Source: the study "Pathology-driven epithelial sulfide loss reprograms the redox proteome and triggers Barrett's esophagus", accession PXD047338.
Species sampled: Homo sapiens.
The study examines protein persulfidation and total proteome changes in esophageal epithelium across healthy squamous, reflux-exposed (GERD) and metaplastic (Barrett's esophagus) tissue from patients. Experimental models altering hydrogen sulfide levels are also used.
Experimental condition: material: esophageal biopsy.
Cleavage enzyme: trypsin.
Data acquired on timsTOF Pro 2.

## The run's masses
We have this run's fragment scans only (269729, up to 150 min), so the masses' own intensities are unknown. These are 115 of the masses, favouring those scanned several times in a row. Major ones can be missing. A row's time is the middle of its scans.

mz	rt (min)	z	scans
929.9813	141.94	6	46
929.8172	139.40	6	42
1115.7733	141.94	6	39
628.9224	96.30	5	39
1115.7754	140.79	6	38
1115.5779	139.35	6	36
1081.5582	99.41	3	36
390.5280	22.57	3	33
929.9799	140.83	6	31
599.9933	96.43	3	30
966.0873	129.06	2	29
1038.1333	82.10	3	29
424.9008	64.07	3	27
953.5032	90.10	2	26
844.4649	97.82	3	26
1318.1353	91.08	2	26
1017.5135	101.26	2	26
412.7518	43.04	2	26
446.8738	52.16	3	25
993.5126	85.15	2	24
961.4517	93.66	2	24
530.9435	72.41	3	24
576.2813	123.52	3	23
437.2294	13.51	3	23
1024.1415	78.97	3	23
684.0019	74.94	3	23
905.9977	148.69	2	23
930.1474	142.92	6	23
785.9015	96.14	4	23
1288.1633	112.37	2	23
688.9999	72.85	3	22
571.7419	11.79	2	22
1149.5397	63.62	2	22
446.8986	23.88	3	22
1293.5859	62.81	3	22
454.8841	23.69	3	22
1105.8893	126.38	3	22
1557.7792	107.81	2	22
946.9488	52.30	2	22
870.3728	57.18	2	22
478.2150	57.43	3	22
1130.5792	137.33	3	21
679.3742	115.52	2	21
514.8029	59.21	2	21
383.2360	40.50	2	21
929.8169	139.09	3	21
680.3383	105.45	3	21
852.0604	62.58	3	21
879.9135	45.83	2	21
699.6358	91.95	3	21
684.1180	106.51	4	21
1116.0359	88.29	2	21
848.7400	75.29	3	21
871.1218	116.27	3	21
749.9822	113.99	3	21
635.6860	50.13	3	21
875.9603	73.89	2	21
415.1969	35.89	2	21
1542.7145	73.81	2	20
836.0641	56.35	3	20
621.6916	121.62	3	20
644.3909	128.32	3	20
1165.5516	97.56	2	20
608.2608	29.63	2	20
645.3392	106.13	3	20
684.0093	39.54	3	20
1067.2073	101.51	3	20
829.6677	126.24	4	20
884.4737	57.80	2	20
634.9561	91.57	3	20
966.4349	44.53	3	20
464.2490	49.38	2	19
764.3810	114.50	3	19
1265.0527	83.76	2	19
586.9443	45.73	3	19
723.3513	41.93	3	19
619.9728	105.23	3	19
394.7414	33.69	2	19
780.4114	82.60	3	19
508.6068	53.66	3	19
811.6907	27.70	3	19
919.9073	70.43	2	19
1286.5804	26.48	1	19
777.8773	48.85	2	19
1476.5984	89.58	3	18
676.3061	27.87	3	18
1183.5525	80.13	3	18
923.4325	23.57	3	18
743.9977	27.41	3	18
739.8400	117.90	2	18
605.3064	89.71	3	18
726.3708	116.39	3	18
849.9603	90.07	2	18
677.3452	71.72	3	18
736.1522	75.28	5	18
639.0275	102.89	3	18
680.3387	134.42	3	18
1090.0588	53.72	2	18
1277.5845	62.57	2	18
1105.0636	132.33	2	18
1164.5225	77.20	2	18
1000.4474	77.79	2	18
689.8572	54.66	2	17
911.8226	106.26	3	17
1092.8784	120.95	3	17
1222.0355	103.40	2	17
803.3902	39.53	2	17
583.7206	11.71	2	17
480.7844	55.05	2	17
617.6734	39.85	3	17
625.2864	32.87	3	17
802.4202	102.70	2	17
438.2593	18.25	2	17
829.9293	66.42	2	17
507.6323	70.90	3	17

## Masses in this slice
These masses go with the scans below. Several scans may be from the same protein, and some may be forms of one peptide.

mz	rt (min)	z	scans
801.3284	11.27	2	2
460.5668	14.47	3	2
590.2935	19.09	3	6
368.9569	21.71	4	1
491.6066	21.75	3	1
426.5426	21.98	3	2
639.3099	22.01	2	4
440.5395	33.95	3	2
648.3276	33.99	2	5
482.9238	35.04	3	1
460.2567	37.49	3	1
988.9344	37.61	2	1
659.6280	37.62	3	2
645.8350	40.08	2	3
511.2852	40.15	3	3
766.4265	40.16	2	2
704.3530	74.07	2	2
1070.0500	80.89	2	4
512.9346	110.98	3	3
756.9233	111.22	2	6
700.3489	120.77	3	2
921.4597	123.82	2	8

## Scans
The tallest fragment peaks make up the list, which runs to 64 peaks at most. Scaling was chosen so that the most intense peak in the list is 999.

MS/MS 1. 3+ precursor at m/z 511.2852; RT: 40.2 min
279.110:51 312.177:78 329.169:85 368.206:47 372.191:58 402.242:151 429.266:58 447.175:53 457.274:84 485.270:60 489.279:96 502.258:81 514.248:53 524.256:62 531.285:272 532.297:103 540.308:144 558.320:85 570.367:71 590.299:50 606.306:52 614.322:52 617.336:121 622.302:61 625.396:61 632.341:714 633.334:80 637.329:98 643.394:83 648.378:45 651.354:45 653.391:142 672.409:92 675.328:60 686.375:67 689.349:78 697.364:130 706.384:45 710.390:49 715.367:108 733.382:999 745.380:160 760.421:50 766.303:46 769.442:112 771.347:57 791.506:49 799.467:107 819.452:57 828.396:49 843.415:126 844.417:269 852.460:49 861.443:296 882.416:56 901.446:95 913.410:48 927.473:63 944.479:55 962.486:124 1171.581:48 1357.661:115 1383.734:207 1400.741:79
Identified fragments: 402.242 y3 +NLR, 531.285 y4 +E, 632.341 y5 +T, 733.382 y6 +T, 861.443 y7 +Q, 962.486 y8 +T, 457.274 b4, 570.367 b5 +L, 799.467 b7 +TQ, 614.322 y5-18, 715.367 y6-18, 844.417 y7-17, 944.479 y8-18, 637.329 y11-17^2, 1400.741 y12-18, 653.391 b6-18
Peptide: LKNTLTQTTENLR
Confidence in the match: 99%

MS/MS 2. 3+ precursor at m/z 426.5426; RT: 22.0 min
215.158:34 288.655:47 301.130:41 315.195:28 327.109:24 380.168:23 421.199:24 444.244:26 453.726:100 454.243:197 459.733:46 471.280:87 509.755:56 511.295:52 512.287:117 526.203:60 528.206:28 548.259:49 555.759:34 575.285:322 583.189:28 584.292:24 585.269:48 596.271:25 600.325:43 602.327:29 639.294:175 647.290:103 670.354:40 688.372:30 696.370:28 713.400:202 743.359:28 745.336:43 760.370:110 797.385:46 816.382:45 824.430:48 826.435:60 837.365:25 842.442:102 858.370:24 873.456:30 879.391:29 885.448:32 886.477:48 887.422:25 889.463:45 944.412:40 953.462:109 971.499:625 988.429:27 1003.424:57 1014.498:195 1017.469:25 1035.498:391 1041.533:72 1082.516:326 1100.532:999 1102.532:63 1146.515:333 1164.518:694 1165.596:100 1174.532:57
Identified fragments: 453.726 y7^2, 1035.498 y8 +E, 1164.518 y9 +E, 743.359 b6, 471.280 y4-64, 600.325 y5-64, 647.290 y5-17, 713.400 y6-64, 760.370 y6-17, 842.442 y7-64, 1017.469 y8-18, 1100.532 y9-64, 1146.515 y9-18
Peptide: LEEELEGM(ox)RR
Confidence in the match: 90%

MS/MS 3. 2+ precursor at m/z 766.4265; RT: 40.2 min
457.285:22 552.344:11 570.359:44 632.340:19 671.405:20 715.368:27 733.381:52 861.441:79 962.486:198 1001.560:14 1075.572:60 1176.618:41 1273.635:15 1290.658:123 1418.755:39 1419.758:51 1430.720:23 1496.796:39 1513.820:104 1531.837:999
The same neutral mass as scan 1, in a different charge state and at about the same time. Recurring here: scan 1's b5, y5, y6, y7 and y8.
Identified fragments: 632.340 y5, 733.381 y6 +T, 861.441 y7 +Q, 962.486 y8 +T, 1075.572 y9 +L, 1176.618 y10 +T, 1290.658 y11 +N, 1418.755 y12 +K, 570.359 b5, 671.405 b6 +T, 1001.560 b9 +QTT, 715.368 y6-18, 1273.635 y11-17, 552.344 b5-18, 1531.837 precursor, 1419.758 y12+i
Peptide: LKNTLTQTTENLR
Confidence in the match: 99%

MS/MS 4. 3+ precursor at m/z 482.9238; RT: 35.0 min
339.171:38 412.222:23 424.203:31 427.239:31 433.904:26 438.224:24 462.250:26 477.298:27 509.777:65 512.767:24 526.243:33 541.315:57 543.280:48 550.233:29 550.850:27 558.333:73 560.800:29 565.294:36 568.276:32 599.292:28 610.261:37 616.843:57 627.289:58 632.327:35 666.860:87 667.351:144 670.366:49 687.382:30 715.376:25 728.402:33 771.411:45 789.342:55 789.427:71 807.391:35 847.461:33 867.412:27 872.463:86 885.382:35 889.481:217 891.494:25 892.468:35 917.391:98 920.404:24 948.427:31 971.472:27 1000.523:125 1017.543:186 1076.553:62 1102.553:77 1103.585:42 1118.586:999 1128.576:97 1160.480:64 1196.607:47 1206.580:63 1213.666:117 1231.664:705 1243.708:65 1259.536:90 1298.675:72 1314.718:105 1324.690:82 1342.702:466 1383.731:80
Identified fragments: 687.382 y5, 889.481 y7 +TT, 1017.543 y8 +Q, 1118.586 y9 +T, 1231.664 y10 +L, 666.860 y11^2 +T, 541.315 y4-17, 670.366 y5-17, 771.411 y6-17, 872.463 y7-17, 1000.523 y8-17, 1213.666 y10-18, 1314.718 y11-18, 412.222 b4-18
Peptide: NTLTQTTENLRR
Confidence in the match: 99%

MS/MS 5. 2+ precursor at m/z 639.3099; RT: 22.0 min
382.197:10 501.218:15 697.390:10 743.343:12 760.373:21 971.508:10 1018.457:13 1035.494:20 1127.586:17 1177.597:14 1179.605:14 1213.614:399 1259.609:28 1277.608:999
Identified fragments: 1035.494 y8, 501.218 b4, 743.343 b6 +LE, 760.373 y6-17, 1018.457 y8-17, 1277.608 precursor
Peptide: LEEELEGM(ox)RR
Confidence in the match: 90%

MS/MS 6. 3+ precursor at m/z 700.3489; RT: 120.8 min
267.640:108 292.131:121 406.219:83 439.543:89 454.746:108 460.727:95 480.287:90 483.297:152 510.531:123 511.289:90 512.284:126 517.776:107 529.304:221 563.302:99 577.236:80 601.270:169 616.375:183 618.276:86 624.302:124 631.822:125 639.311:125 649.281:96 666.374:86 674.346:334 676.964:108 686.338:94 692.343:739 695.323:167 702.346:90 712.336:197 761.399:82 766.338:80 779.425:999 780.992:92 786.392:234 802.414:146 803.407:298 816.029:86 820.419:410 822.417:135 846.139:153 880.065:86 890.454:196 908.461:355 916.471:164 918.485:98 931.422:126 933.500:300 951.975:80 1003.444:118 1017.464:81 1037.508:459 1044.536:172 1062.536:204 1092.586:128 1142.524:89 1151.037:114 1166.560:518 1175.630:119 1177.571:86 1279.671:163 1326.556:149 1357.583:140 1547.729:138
Identified fragments: 616.375 y5, 779.425 y6 +Y, 908.461 y7 +E, 454.746 y7^2, 1037.508 y8 +E, 1166.560 y9 +E, 529.304 b5, 820.419 b7 +YQ, 933.500 b8 +L, 1062.536 b9 +E, 890.454 y7-18, 631.822 y10-17^2, 511.289 b5-18, 674.346 b6-18, 802.414 b7-18, 803.407 b7-17, 916.471 b8-17, 1044.536 b9-18, 292.131 YQ internal
Peptide: EKSAIYQLEEEYENLLK
Confidence in the match: 90%

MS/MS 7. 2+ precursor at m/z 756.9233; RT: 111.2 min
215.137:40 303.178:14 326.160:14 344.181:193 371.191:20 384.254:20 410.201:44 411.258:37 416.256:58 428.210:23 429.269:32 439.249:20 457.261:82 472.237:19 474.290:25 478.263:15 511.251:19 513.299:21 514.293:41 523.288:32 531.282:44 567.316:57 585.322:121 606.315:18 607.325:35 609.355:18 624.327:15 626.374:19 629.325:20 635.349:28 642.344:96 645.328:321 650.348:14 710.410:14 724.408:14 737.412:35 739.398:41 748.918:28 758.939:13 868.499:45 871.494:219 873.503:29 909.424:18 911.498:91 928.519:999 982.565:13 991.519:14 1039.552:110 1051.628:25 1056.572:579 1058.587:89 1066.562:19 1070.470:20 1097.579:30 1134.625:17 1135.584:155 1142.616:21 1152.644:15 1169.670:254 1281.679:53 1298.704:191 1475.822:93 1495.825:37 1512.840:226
Identified fragments: 303.178 y2 +QR, 416.256 y3 +L, 531.282 y4 +D, 645.328 y5 +N, 871.494 y7 +LI, 928.519 y8 +G, 1056.572 y9 +Q, 1169.670 y10 +L, 1298.704 y11 +E, 215.137 b2 +TL, 344.181 b3 +E, 457.261 b4 +L, 585.322 b5 +Q, 642.344 b6 +G, 868.499 b8 +LI, 982.565 b9 +N, 1097.579 b10 +D, 371.191 y6-17^2, 911.498 y8-17, 1039.552 y9-17, 1152.644 y10-17, 1281.679 y11-17, 439.249 b4-18, 567.316 b5-18, 624.327 b6-18, 737.412 b7-18, 429.269 a4, 1512.840 precursor, 428.210 ELQG internal
Peptide: TLELQGLINDLQR
Confidence in the match: 99%

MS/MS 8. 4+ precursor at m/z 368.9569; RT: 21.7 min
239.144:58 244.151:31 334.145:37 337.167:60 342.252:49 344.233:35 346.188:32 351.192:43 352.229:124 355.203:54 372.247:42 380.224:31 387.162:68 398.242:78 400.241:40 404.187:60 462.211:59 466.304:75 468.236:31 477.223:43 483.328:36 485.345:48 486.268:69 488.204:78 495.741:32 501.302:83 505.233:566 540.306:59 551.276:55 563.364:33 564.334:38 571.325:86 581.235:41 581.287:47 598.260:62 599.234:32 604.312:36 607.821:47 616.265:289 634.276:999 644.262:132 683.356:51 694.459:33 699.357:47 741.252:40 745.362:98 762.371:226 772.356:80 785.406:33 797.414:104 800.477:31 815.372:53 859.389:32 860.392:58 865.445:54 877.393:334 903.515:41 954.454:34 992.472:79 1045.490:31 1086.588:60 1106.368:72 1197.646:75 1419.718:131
Identified fragments: 404.187 y3 +NDR, 505.233 y4 +T, 634.276 y5 +E, 762.371 y6 +K, 877.393 y7 +D, 495.741 y8^2 +I, 483.328 b4, 387.162 y3-17, 488.204 y4-17, 616.265 y5-18, 859.389 y7-18, 352.229 b3-18, 466.304 b4-17, 342.252 a3
Peptide: LKQLIDKETNDR
Confidence in the match: 99%

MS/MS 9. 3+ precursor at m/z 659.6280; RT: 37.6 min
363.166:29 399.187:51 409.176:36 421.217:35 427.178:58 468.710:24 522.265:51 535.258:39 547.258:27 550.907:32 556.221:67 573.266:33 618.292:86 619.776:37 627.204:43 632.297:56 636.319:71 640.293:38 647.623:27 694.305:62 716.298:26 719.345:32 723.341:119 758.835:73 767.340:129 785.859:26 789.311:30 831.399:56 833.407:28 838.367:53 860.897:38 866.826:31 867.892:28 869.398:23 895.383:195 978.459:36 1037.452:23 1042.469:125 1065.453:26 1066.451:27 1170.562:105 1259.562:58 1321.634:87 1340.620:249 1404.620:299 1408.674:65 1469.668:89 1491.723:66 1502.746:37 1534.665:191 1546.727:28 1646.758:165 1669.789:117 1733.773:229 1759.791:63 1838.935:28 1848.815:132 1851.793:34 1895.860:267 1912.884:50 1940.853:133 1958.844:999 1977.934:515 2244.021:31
Identified fragments: 421.217 y3 +VM(ox)R, 522.265 y4 +T, 636.319 y5 +N, 723.341 y6 +S, 838.367 y7 +D, 895.383 y8 +G, 1042.469 y9 +F, 1170.562 y10 +K, 1404.620 y12 +SM(ox), 767.340 y13^2 +E, 1646.758 y14 +L, 1733.773 y15 +S, 1848.815 y16 +D, 618.292 y5-18, 978.459 y9-64, 1340.620 y12-64, 694.305 y12-17^2, 1469.668 y13-64, 758.835 y13-17^2, 1669.789 y15-64, 427.178 b4-17, 556.221 b5-17, 789.311 b7-18, 1065.453 b9-17, 363.166 SM(ox)K internal, 1066.451 b9-17+i
Peptide: QDSLESM(ox)KFGDSNTVM(ox)R
Confidence in the match: 99%

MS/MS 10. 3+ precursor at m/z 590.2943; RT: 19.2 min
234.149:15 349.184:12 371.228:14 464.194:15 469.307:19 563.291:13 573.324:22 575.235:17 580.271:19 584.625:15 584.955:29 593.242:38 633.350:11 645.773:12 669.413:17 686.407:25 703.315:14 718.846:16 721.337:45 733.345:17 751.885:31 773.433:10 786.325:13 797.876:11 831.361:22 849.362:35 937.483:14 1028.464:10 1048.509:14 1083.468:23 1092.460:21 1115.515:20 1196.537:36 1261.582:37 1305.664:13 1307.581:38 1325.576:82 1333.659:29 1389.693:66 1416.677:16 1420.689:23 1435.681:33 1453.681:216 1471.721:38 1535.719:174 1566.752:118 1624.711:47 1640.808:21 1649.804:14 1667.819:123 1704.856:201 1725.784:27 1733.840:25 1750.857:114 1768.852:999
Identified fragments: 234.149 y2 +SK, 464.194 y4 +DD, 593.242 y5 +E, 721.337 y6 +K, 1083.468 y9 +SM(ox)Q, 1196.537 y10 +I, 1325.576 y11 +E, 1453.681 y12 +K, 1566.752 y13 +I, 1667.819 y14 +T, 573.324 b5, 686.407 b6 +I, 773.433 b7 +S, 1305.664 b11, 1420.689 b12 +D, 1535.719 b13 +D, 575.235 y5-18, 703.315 y6-18, 1261.582 y11-64, 1307.581 y11-18, 1435.681 y12-18, 718.846 y12-17^2, 1649.804 y14-18, 1471.721 b13-64, 584.625 precursor-17^3, 1768.852 precursor, 371.228 IKE internal, 584.955 precursor-17^3+i
Peptide: TTIKEISM(ox)QKEDDSK
Confidence in the match: 99%

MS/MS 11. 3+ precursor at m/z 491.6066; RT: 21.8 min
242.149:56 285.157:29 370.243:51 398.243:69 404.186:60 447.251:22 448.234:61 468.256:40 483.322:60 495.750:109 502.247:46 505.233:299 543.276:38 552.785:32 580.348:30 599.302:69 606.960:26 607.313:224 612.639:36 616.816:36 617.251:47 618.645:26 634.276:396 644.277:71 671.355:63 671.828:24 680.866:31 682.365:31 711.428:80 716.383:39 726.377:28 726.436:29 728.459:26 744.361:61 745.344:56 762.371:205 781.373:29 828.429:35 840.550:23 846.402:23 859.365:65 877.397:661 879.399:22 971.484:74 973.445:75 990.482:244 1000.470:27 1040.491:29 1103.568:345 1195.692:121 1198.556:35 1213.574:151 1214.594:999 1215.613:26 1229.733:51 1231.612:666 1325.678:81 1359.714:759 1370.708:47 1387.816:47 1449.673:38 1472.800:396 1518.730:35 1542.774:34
Same neutral mass as scan 8, at another charge and at about the same time. The peaks in common include that scan's b4, y3, y4, y5, y6, y7 and y8^2.
Identified fragments: 404.186 y3 +NDR, 505.233 y4 +T, 634.276 y5 +E, 762.371 y6 +K, 877.397 y7 +D, 990.482 y8 +I, 495.750 y8^2, 1103.568 y9 +L, 1231.612 y10 +Q, 1359.714 y11 +K, 370.243 b3 +LKQ, 483.322 b4 +L, 711.428 b6 +ID, 617.251 y5-17, 744.361 y6-18, 745.344 y6-17, 973.445 y8-17, 543.276 y9-18^2, 1214.594 y10-17, 607.313 y10-18^2, 671.355 y11-18^2, 1472.800 precursor, 242.149 QL internal
Peptide: LKQLIDKETNDR
Confidence in the match: 99%

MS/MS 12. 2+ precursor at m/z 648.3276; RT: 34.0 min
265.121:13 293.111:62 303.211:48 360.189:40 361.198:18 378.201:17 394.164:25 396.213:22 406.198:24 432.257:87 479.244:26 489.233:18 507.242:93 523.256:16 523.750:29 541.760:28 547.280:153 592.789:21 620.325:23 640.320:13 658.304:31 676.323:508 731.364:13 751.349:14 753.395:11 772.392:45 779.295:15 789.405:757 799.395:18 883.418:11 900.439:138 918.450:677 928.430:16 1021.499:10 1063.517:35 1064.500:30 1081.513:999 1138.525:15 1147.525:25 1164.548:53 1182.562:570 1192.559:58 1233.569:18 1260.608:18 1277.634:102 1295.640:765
Identified fragments: 303.211 y2 +KR, 432.257 y3 +E, 547.280 y4 +D, 676.323 y5 +E, 789.405 y6 +I, 918.450 y7 +E, 1081.513 y8 +Y, 1182.562 y9 +T, 378.201 b3 +LTY, 507.242 b4 +E, 620.325 b5 +I, 900.439 y7-18, 1164.548 y9-18, 360.189 b3-18, 489.233 b4-18, 731.364 b6-18, 1295.640 precursor, 293.111 YE internal, 406.198 YEI internal
Peptide: LTYEIEDEKR
Confidence in the match: 99%

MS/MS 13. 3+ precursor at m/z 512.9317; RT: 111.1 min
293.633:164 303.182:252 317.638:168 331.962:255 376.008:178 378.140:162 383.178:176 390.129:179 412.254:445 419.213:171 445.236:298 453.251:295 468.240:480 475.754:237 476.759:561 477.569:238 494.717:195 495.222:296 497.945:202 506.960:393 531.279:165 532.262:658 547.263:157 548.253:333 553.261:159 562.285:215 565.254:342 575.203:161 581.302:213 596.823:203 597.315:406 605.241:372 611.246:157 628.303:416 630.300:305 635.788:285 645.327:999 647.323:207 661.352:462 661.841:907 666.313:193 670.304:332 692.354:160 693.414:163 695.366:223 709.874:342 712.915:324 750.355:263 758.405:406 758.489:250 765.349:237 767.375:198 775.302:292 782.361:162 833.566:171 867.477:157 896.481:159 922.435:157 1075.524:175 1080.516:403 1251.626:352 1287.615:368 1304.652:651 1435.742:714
Relative to scan 7, the neutral mass is about 23.94 Da heavier. Shared peaks include scan 7's y2, y4 and y5.
Identified fragments: 303.182 y2 +QR, 531.279 y4 +DL, 645.327 y5 +N, 758.405 y6 +I, 661.841 y11^2, 1435.742 y12 +L, 666.313 b6, 628.303 y5-17, 1304.652 y11-18, 709.874 y12-17^2, 412.254 LQGL internal
Peptide: TLELQGLINDLQR plus an aluminium ion in place of three protons (+23.958 Da), site not determined
Confidence in the match: 90%

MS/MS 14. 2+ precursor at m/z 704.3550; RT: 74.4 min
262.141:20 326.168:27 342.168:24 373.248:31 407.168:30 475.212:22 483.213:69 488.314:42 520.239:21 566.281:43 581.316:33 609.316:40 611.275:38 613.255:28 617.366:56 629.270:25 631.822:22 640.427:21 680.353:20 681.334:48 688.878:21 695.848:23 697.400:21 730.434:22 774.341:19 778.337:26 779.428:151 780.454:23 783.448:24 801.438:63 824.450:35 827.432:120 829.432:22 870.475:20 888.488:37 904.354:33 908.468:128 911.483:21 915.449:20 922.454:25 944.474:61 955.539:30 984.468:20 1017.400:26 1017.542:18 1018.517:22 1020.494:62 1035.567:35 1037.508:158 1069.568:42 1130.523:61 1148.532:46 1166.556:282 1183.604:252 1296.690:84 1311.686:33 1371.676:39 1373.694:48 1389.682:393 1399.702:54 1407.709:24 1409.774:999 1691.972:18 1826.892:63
Compared with scan 6, this peptide measures about 691.33 Da lighter. Recurring here: that scan's y6, y7, y8 and y9.
Identified fragments: 779.428 y6, 908.468 y7 +E, 1037.508 y8 +E, 1166.556 y9 +E, 629.270 b5, 1020.494 y8-17, 483.213 b4-17, 611.275 b5-18, 774.341 b6-18, 904.354 b7-17, 1017.400 b8-18, 695.848 precursor-17^2, 520.239 YENL internal
Peptide: QLEEEYENLLK
Confidence in the match: 99%

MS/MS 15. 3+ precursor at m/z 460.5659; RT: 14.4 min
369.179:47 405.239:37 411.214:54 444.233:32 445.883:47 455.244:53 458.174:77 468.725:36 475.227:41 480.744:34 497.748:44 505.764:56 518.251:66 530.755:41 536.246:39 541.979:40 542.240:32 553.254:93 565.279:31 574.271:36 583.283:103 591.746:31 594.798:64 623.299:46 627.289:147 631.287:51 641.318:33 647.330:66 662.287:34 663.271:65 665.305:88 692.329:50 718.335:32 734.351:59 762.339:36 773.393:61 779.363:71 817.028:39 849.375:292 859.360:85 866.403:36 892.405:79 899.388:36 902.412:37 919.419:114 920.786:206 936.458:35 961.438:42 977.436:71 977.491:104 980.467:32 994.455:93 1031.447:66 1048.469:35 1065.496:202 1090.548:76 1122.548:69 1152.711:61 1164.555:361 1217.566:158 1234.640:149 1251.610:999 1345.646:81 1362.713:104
Identified fragments: 518.251 y4, 411.214 y6^2 +RF, 936.458 y7 +D, 468.725 y7^2, 1065.496 y8 +E, 1164.555 y9 +V, 1251.610 y10 +S, 553.254 b9^2, 919.419 y7-17, 1048.469 y8-17, 574.271 y9-17^2, 542.240 b5-17
Peptide: KSVEDRFDQQK
Confidence in the match: 99%

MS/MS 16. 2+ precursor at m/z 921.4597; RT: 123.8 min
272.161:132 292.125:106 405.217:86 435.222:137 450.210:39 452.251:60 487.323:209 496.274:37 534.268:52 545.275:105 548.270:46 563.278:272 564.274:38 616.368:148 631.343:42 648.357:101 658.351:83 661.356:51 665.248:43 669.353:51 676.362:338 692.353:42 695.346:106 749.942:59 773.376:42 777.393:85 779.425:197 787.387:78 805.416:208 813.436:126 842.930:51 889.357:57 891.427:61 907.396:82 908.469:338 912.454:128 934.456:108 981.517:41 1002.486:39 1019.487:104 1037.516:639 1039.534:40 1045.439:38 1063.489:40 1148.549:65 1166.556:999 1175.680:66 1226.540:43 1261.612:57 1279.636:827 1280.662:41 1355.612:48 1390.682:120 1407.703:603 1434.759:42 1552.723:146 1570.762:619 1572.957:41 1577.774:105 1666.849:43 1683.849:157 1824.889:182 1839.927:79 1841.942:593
Compared with scan 6, this peptide measures about 257.12 Da lighter. Recurring here: scan 6's y5, y6, y7, y8 and y9. Shifted by that mass: scan 6's b9 to 805.416 (b7 here).
Identified fragments: 487.323 y4, 616.368 y5 +E, 779.425 y6 +Y, 908.469 y7 +E, 1037.516 y8 +E, 1166.556 y9 +E, 1279.636 y10 +L, 1407.703 y11 +Q, 1570.762 y12 +Y, 1683.849 y13 +I, 272.161 b3 +SAI, 435.222 b4 +Y, 563.278 b5 +Q, 676.362 b6 +L, 805.416 b7 +E, 934.456 b8 +E, 1063.489 b9 +E, 1226.540 b10 +Y, 1355.612 b11 +E, 1019.487 y8-18, 1148.549 y9-18, 1261.612 y10-18, 1390.682 y11-17, 695.346 y11-18^2, 1552.723 y12-18, 1666.849 y13-17, 545.275 b5-18, 658.351 b6-18, 787.387 b7-18, 912.454 precursor-18^2
Peptide: SAIYQLEEEYENLLK
Confidence in the match: 99%

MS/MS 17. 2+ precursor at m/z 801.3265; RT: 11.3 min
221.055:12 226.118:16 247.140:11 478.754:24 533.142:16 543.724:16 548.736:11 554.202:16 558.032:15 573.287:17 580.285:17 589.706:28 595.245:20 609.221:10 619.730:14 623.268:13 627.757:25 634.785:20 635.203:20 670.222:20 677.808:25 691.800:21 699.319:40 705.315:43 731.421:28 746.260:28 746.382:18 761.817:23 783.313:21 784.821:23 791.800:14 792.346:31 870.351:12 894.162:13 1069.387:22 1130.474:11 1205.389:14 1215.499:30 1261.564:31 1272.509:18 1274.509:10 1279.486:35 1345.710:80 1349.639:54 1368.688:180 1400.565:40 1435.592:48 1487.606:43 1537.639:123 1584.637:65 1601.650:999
Identified fragments: 705.315 y6, 1215.499 y10, 1272.509 y11 +G, 1400.565 y12 +Q, 1487.606 y13 +S, 1069.387 b10, 627.757 y11-18^2, 1601.650 precursor
Peptide: NSQGSEM(ox)FGDDDKR
Confidence in the match: 90%

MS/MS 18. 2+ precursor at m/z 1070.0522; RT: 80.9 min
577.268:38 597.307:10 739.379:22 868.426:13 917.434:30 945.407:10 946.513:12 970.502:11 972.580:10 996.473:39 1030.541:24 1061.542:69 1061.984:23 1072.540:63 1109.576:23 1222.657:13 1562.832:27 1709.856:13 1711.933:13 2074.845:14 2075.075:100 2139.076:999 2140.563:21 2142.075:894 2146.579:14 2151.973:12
Identified fragments: 597.307 y5, 739.379 y7 +AA, 868.426 y8 +E, 996.473 y9 +Q, 1109.576 y10 +L, 1222.657 y11 +I, 1562.832 y15, 577.268 b5, 917.434 b9, 1030.541 b10 +I, 1061.542 precursor-17^2, 2139.076 precursor
Peptide: TM(ox)IQSPSGVILQEAADVHAR
Confidence in the match: 90%

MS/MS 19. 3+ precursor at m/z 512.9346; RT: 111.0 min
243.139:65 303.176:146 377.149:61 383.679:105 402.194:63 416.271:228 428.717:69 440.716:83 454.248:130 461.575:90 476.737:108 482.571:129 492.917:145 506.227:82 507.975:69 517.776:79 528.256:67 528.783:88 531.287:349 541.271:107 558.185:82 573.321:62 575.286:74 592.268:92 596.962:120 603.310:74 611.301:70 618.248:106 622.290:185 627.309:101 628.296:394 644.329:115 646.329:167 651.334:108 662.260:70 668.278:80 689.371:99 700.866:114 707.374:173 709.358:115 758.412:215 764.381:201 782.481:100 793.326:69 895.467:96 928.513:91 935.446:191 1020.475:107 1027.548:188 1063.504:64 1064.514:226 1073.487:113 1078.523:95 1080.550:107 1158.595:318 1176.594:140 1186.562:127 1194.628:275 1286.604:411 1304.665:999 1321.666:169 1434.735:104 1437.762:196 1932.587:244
Identified fragments: none made
Peptide: no confident match

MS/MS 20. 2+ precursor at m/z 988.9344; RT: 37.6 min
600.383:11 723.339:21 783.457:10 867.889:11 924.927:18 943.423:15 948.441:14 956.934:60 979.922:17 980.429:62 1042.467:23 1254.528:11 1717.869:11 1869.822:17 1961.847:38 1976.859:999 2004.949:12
Identified fragments: 723.339 y6, 1042.467 y9 +FGD, 924.927 y16^2, 1254.528 b11, 956.934 precursor-64^2, 979.922 precursor-18^2, 980.429 precursor-17^2, 1976.859 precursor
Peptide: QDSLESM(ox)KFGDSNTVM(ox)R
Confidence in the match: 60%
Not ruled out: other (40%)

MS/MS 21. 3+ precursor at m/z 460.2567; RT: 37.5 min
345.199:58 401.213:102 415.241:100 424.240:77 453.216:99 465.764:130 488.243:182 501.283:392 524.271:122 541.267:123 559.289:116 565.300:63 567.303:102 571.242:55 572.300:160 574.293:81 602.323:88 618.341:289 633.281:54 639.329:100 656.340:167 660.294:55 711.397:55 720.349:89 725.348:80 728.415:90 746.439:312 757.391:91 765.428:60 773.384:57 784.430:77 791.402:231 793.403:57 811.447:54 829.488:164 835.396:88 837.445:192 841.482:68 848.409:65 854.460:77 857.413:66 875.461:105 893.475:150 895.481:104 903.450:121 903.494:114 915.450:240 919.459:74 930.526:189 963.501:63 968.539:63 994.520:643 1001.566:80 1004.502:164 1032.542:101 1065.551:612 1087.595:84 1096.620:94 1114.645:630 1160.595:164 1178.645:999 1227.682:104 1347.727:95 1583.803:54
Identified fragments: 618.341 y5, 746.439 y6 +K, 893.475 y7 +M(ox), 994.520 y8 +T, 1065.551 y9 +A, 1178.645 y10 +L, 875.461 y7-18, 930.526 y8-64, 1001.566 y9-64, 524.271 y9-18^2, 1114.645 y10-64
Peptide: SLLATM(ox)KTELQK
Confidence in the match: 99%

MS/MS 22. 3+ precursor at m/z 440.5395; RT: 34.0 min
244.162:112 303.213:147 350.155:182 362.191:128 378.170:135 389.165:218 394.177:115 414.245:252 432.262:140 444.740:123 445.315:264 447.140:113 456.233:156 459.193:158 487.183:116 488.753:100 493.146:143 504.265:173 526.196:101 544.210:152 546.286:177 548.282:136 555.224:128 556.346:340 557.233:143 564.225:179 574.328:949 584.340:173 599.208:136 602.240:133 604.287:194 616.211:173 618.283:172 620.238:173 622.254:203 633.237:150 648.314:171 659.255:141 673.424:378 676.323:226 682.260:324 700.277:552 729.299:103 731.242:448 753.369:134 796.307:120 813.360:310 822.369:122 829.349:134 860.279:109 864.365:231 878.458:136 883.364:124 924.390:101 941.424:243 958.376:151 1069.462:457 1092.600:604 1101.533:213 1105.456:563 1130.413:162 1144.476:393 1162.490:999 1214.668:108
Compared with scan 12, the neutral mass is about 23.96 Da heavier. Shared peaks include scan 12's y2 and y3. Moved by the same mass: that scan's y5 to 700.277, y6 to 813.360, y8 to 1105.456.
Identified fragments: 303.213 y2 +KR, 432.262 y3 +E, 700.277 y5 +E(al)D, 813.360 y6 +I, 1105.456 y8 +YE, 414.245 y3-18, 682.260 y5-18, 924.390 y7-18
Peptide: LTYEIEDEKR plus an aluminium ion in place of three protons (+23.958 Da), site not determined
Confidence in the match: 90%

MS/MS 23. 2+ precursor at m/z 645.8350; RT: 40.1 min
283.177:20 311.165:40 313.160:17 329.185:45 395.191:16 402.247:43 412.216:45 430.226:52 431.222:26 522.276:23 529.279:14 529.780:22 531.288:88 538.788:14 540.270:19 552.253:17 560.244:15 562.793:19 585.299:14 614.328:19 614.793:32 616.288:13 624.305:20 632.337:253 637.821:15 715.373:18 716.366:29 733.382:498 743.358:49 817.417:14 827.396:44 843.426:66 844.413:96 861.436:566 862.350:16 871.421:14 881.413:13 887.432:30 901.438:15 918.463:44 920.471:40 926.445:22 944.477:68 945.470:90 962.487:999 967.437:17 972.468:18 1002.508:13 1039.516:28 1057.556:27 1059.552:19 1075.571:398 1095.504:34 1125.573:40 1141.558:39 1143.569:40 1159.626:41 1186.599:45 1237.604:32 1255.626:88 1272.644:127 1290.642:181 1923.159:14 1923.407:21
Against scan 4, this peptide measures about 156.09 Da lighter. Moved by the same mass: that scan's y5 to 531.288 (y4 here), y7 to 733.382 (y6 here), y8 to 861.436 (y7 here), y9 to 962.487 (y8 here), y10 to 1075.571 (y9 here).
Identified fragments: 402.247 y3 +NLR, 531.288 y4 +E, 632.337 y5 +T, 733.382 y6 +T, 861.436 y7 +Q, 431.222 y7^2, 962.487 y8 +T, 1075.571 y9 +L, 329.185 b3 +NTL, 430.226 b4 +T, 614.328 y5-18, 715.373 y6-18, 716.366 y6-17, 843.426 y7-18, 844.413 y7-17, 944.477 y8-18, 945.470 y8-17, 1057.556 y9-18, 529.279 y9-18^2, 529.780 y9-17^2, 412.216 b4-18, 540.270 b5-18, 743.358 b7-17, 871.421 b8-18
Peptide: NTLTQTTENLR
Confidence in the match: 99%

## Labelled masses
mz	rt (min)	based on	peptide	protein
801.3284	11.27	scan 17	NSQGSEM(ox)FGDDDKR	DSP
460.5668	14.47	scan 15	KSVEDRFDQQK	DSP
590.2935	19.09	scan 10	TTIKEISM(ox)QKEDDSK	DSP
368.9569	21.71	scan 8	LKQLIDKETNDR	DSP
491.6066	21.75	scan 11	LKQLIDKETNDR	DSP
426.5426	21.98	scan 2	LEEELEGM(ox)RR	DSP
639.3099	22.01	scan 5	LEEELEGM(ox)RR	DSP
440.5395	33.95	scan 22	LTYEIEDEKR, carrying an aluminium ion in place of three protons (+23.958 Da) at an undetermined site	DSP
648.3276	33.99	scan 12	LTYEIEDEKR	DSP
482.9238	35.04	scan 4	NTLTQTTENLRR	DSP
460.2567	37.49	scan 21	SLLATM(ox)KTELQK	DSP
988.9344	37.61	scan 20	QDSLESM(ox)KFGDSNTVM(ox)R (uncertain)	DSP, if the peptide is right
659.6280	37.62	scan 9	QDSLESM(ox)KFGDSNTVM(ox)R	DSP
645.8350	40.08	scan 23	NTLTQTTENLR	DSP
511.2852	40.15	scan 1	LKNTLTQTTENLR	DSP
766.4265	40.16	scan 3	LKNTLTQTTENLR	DSP
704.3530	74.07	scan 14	QLEEEYENLLK	DSP
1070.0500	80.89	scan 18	TM(ox)IQSPSGVILQEAADVHAR	DSP
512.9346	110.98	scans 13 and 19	TLELQGLINDLQR with an aluminium ion in place of three protons (+23.958 Da); the site is not settled	DSP
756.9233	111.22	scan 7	TLELQGLINDLQR	DSP
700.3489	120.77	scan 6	EKSAIYQLEEEYENLLK	DSP
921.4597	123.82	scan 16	SAIYQLEEEYENLLK	DSP

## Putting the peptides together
- Scans 1, 2, 3, 4, 5, 6, 7, 8, 9, 10, 11, 12, 13, 14, 15, 16, 17, 18, 21, 22 and 23: 16 peptides of Desmoplakin (DSP, P15924). These scans cover residues 244-260, 593-606, 823-834, 909-925, 983-1002, 1114-1123, 1126-1136, 1219-1233, 1412-1425, 1486-1497, 1594-1603 and 1763-1775 of its 2871 residues. Scan 20 may belong here too.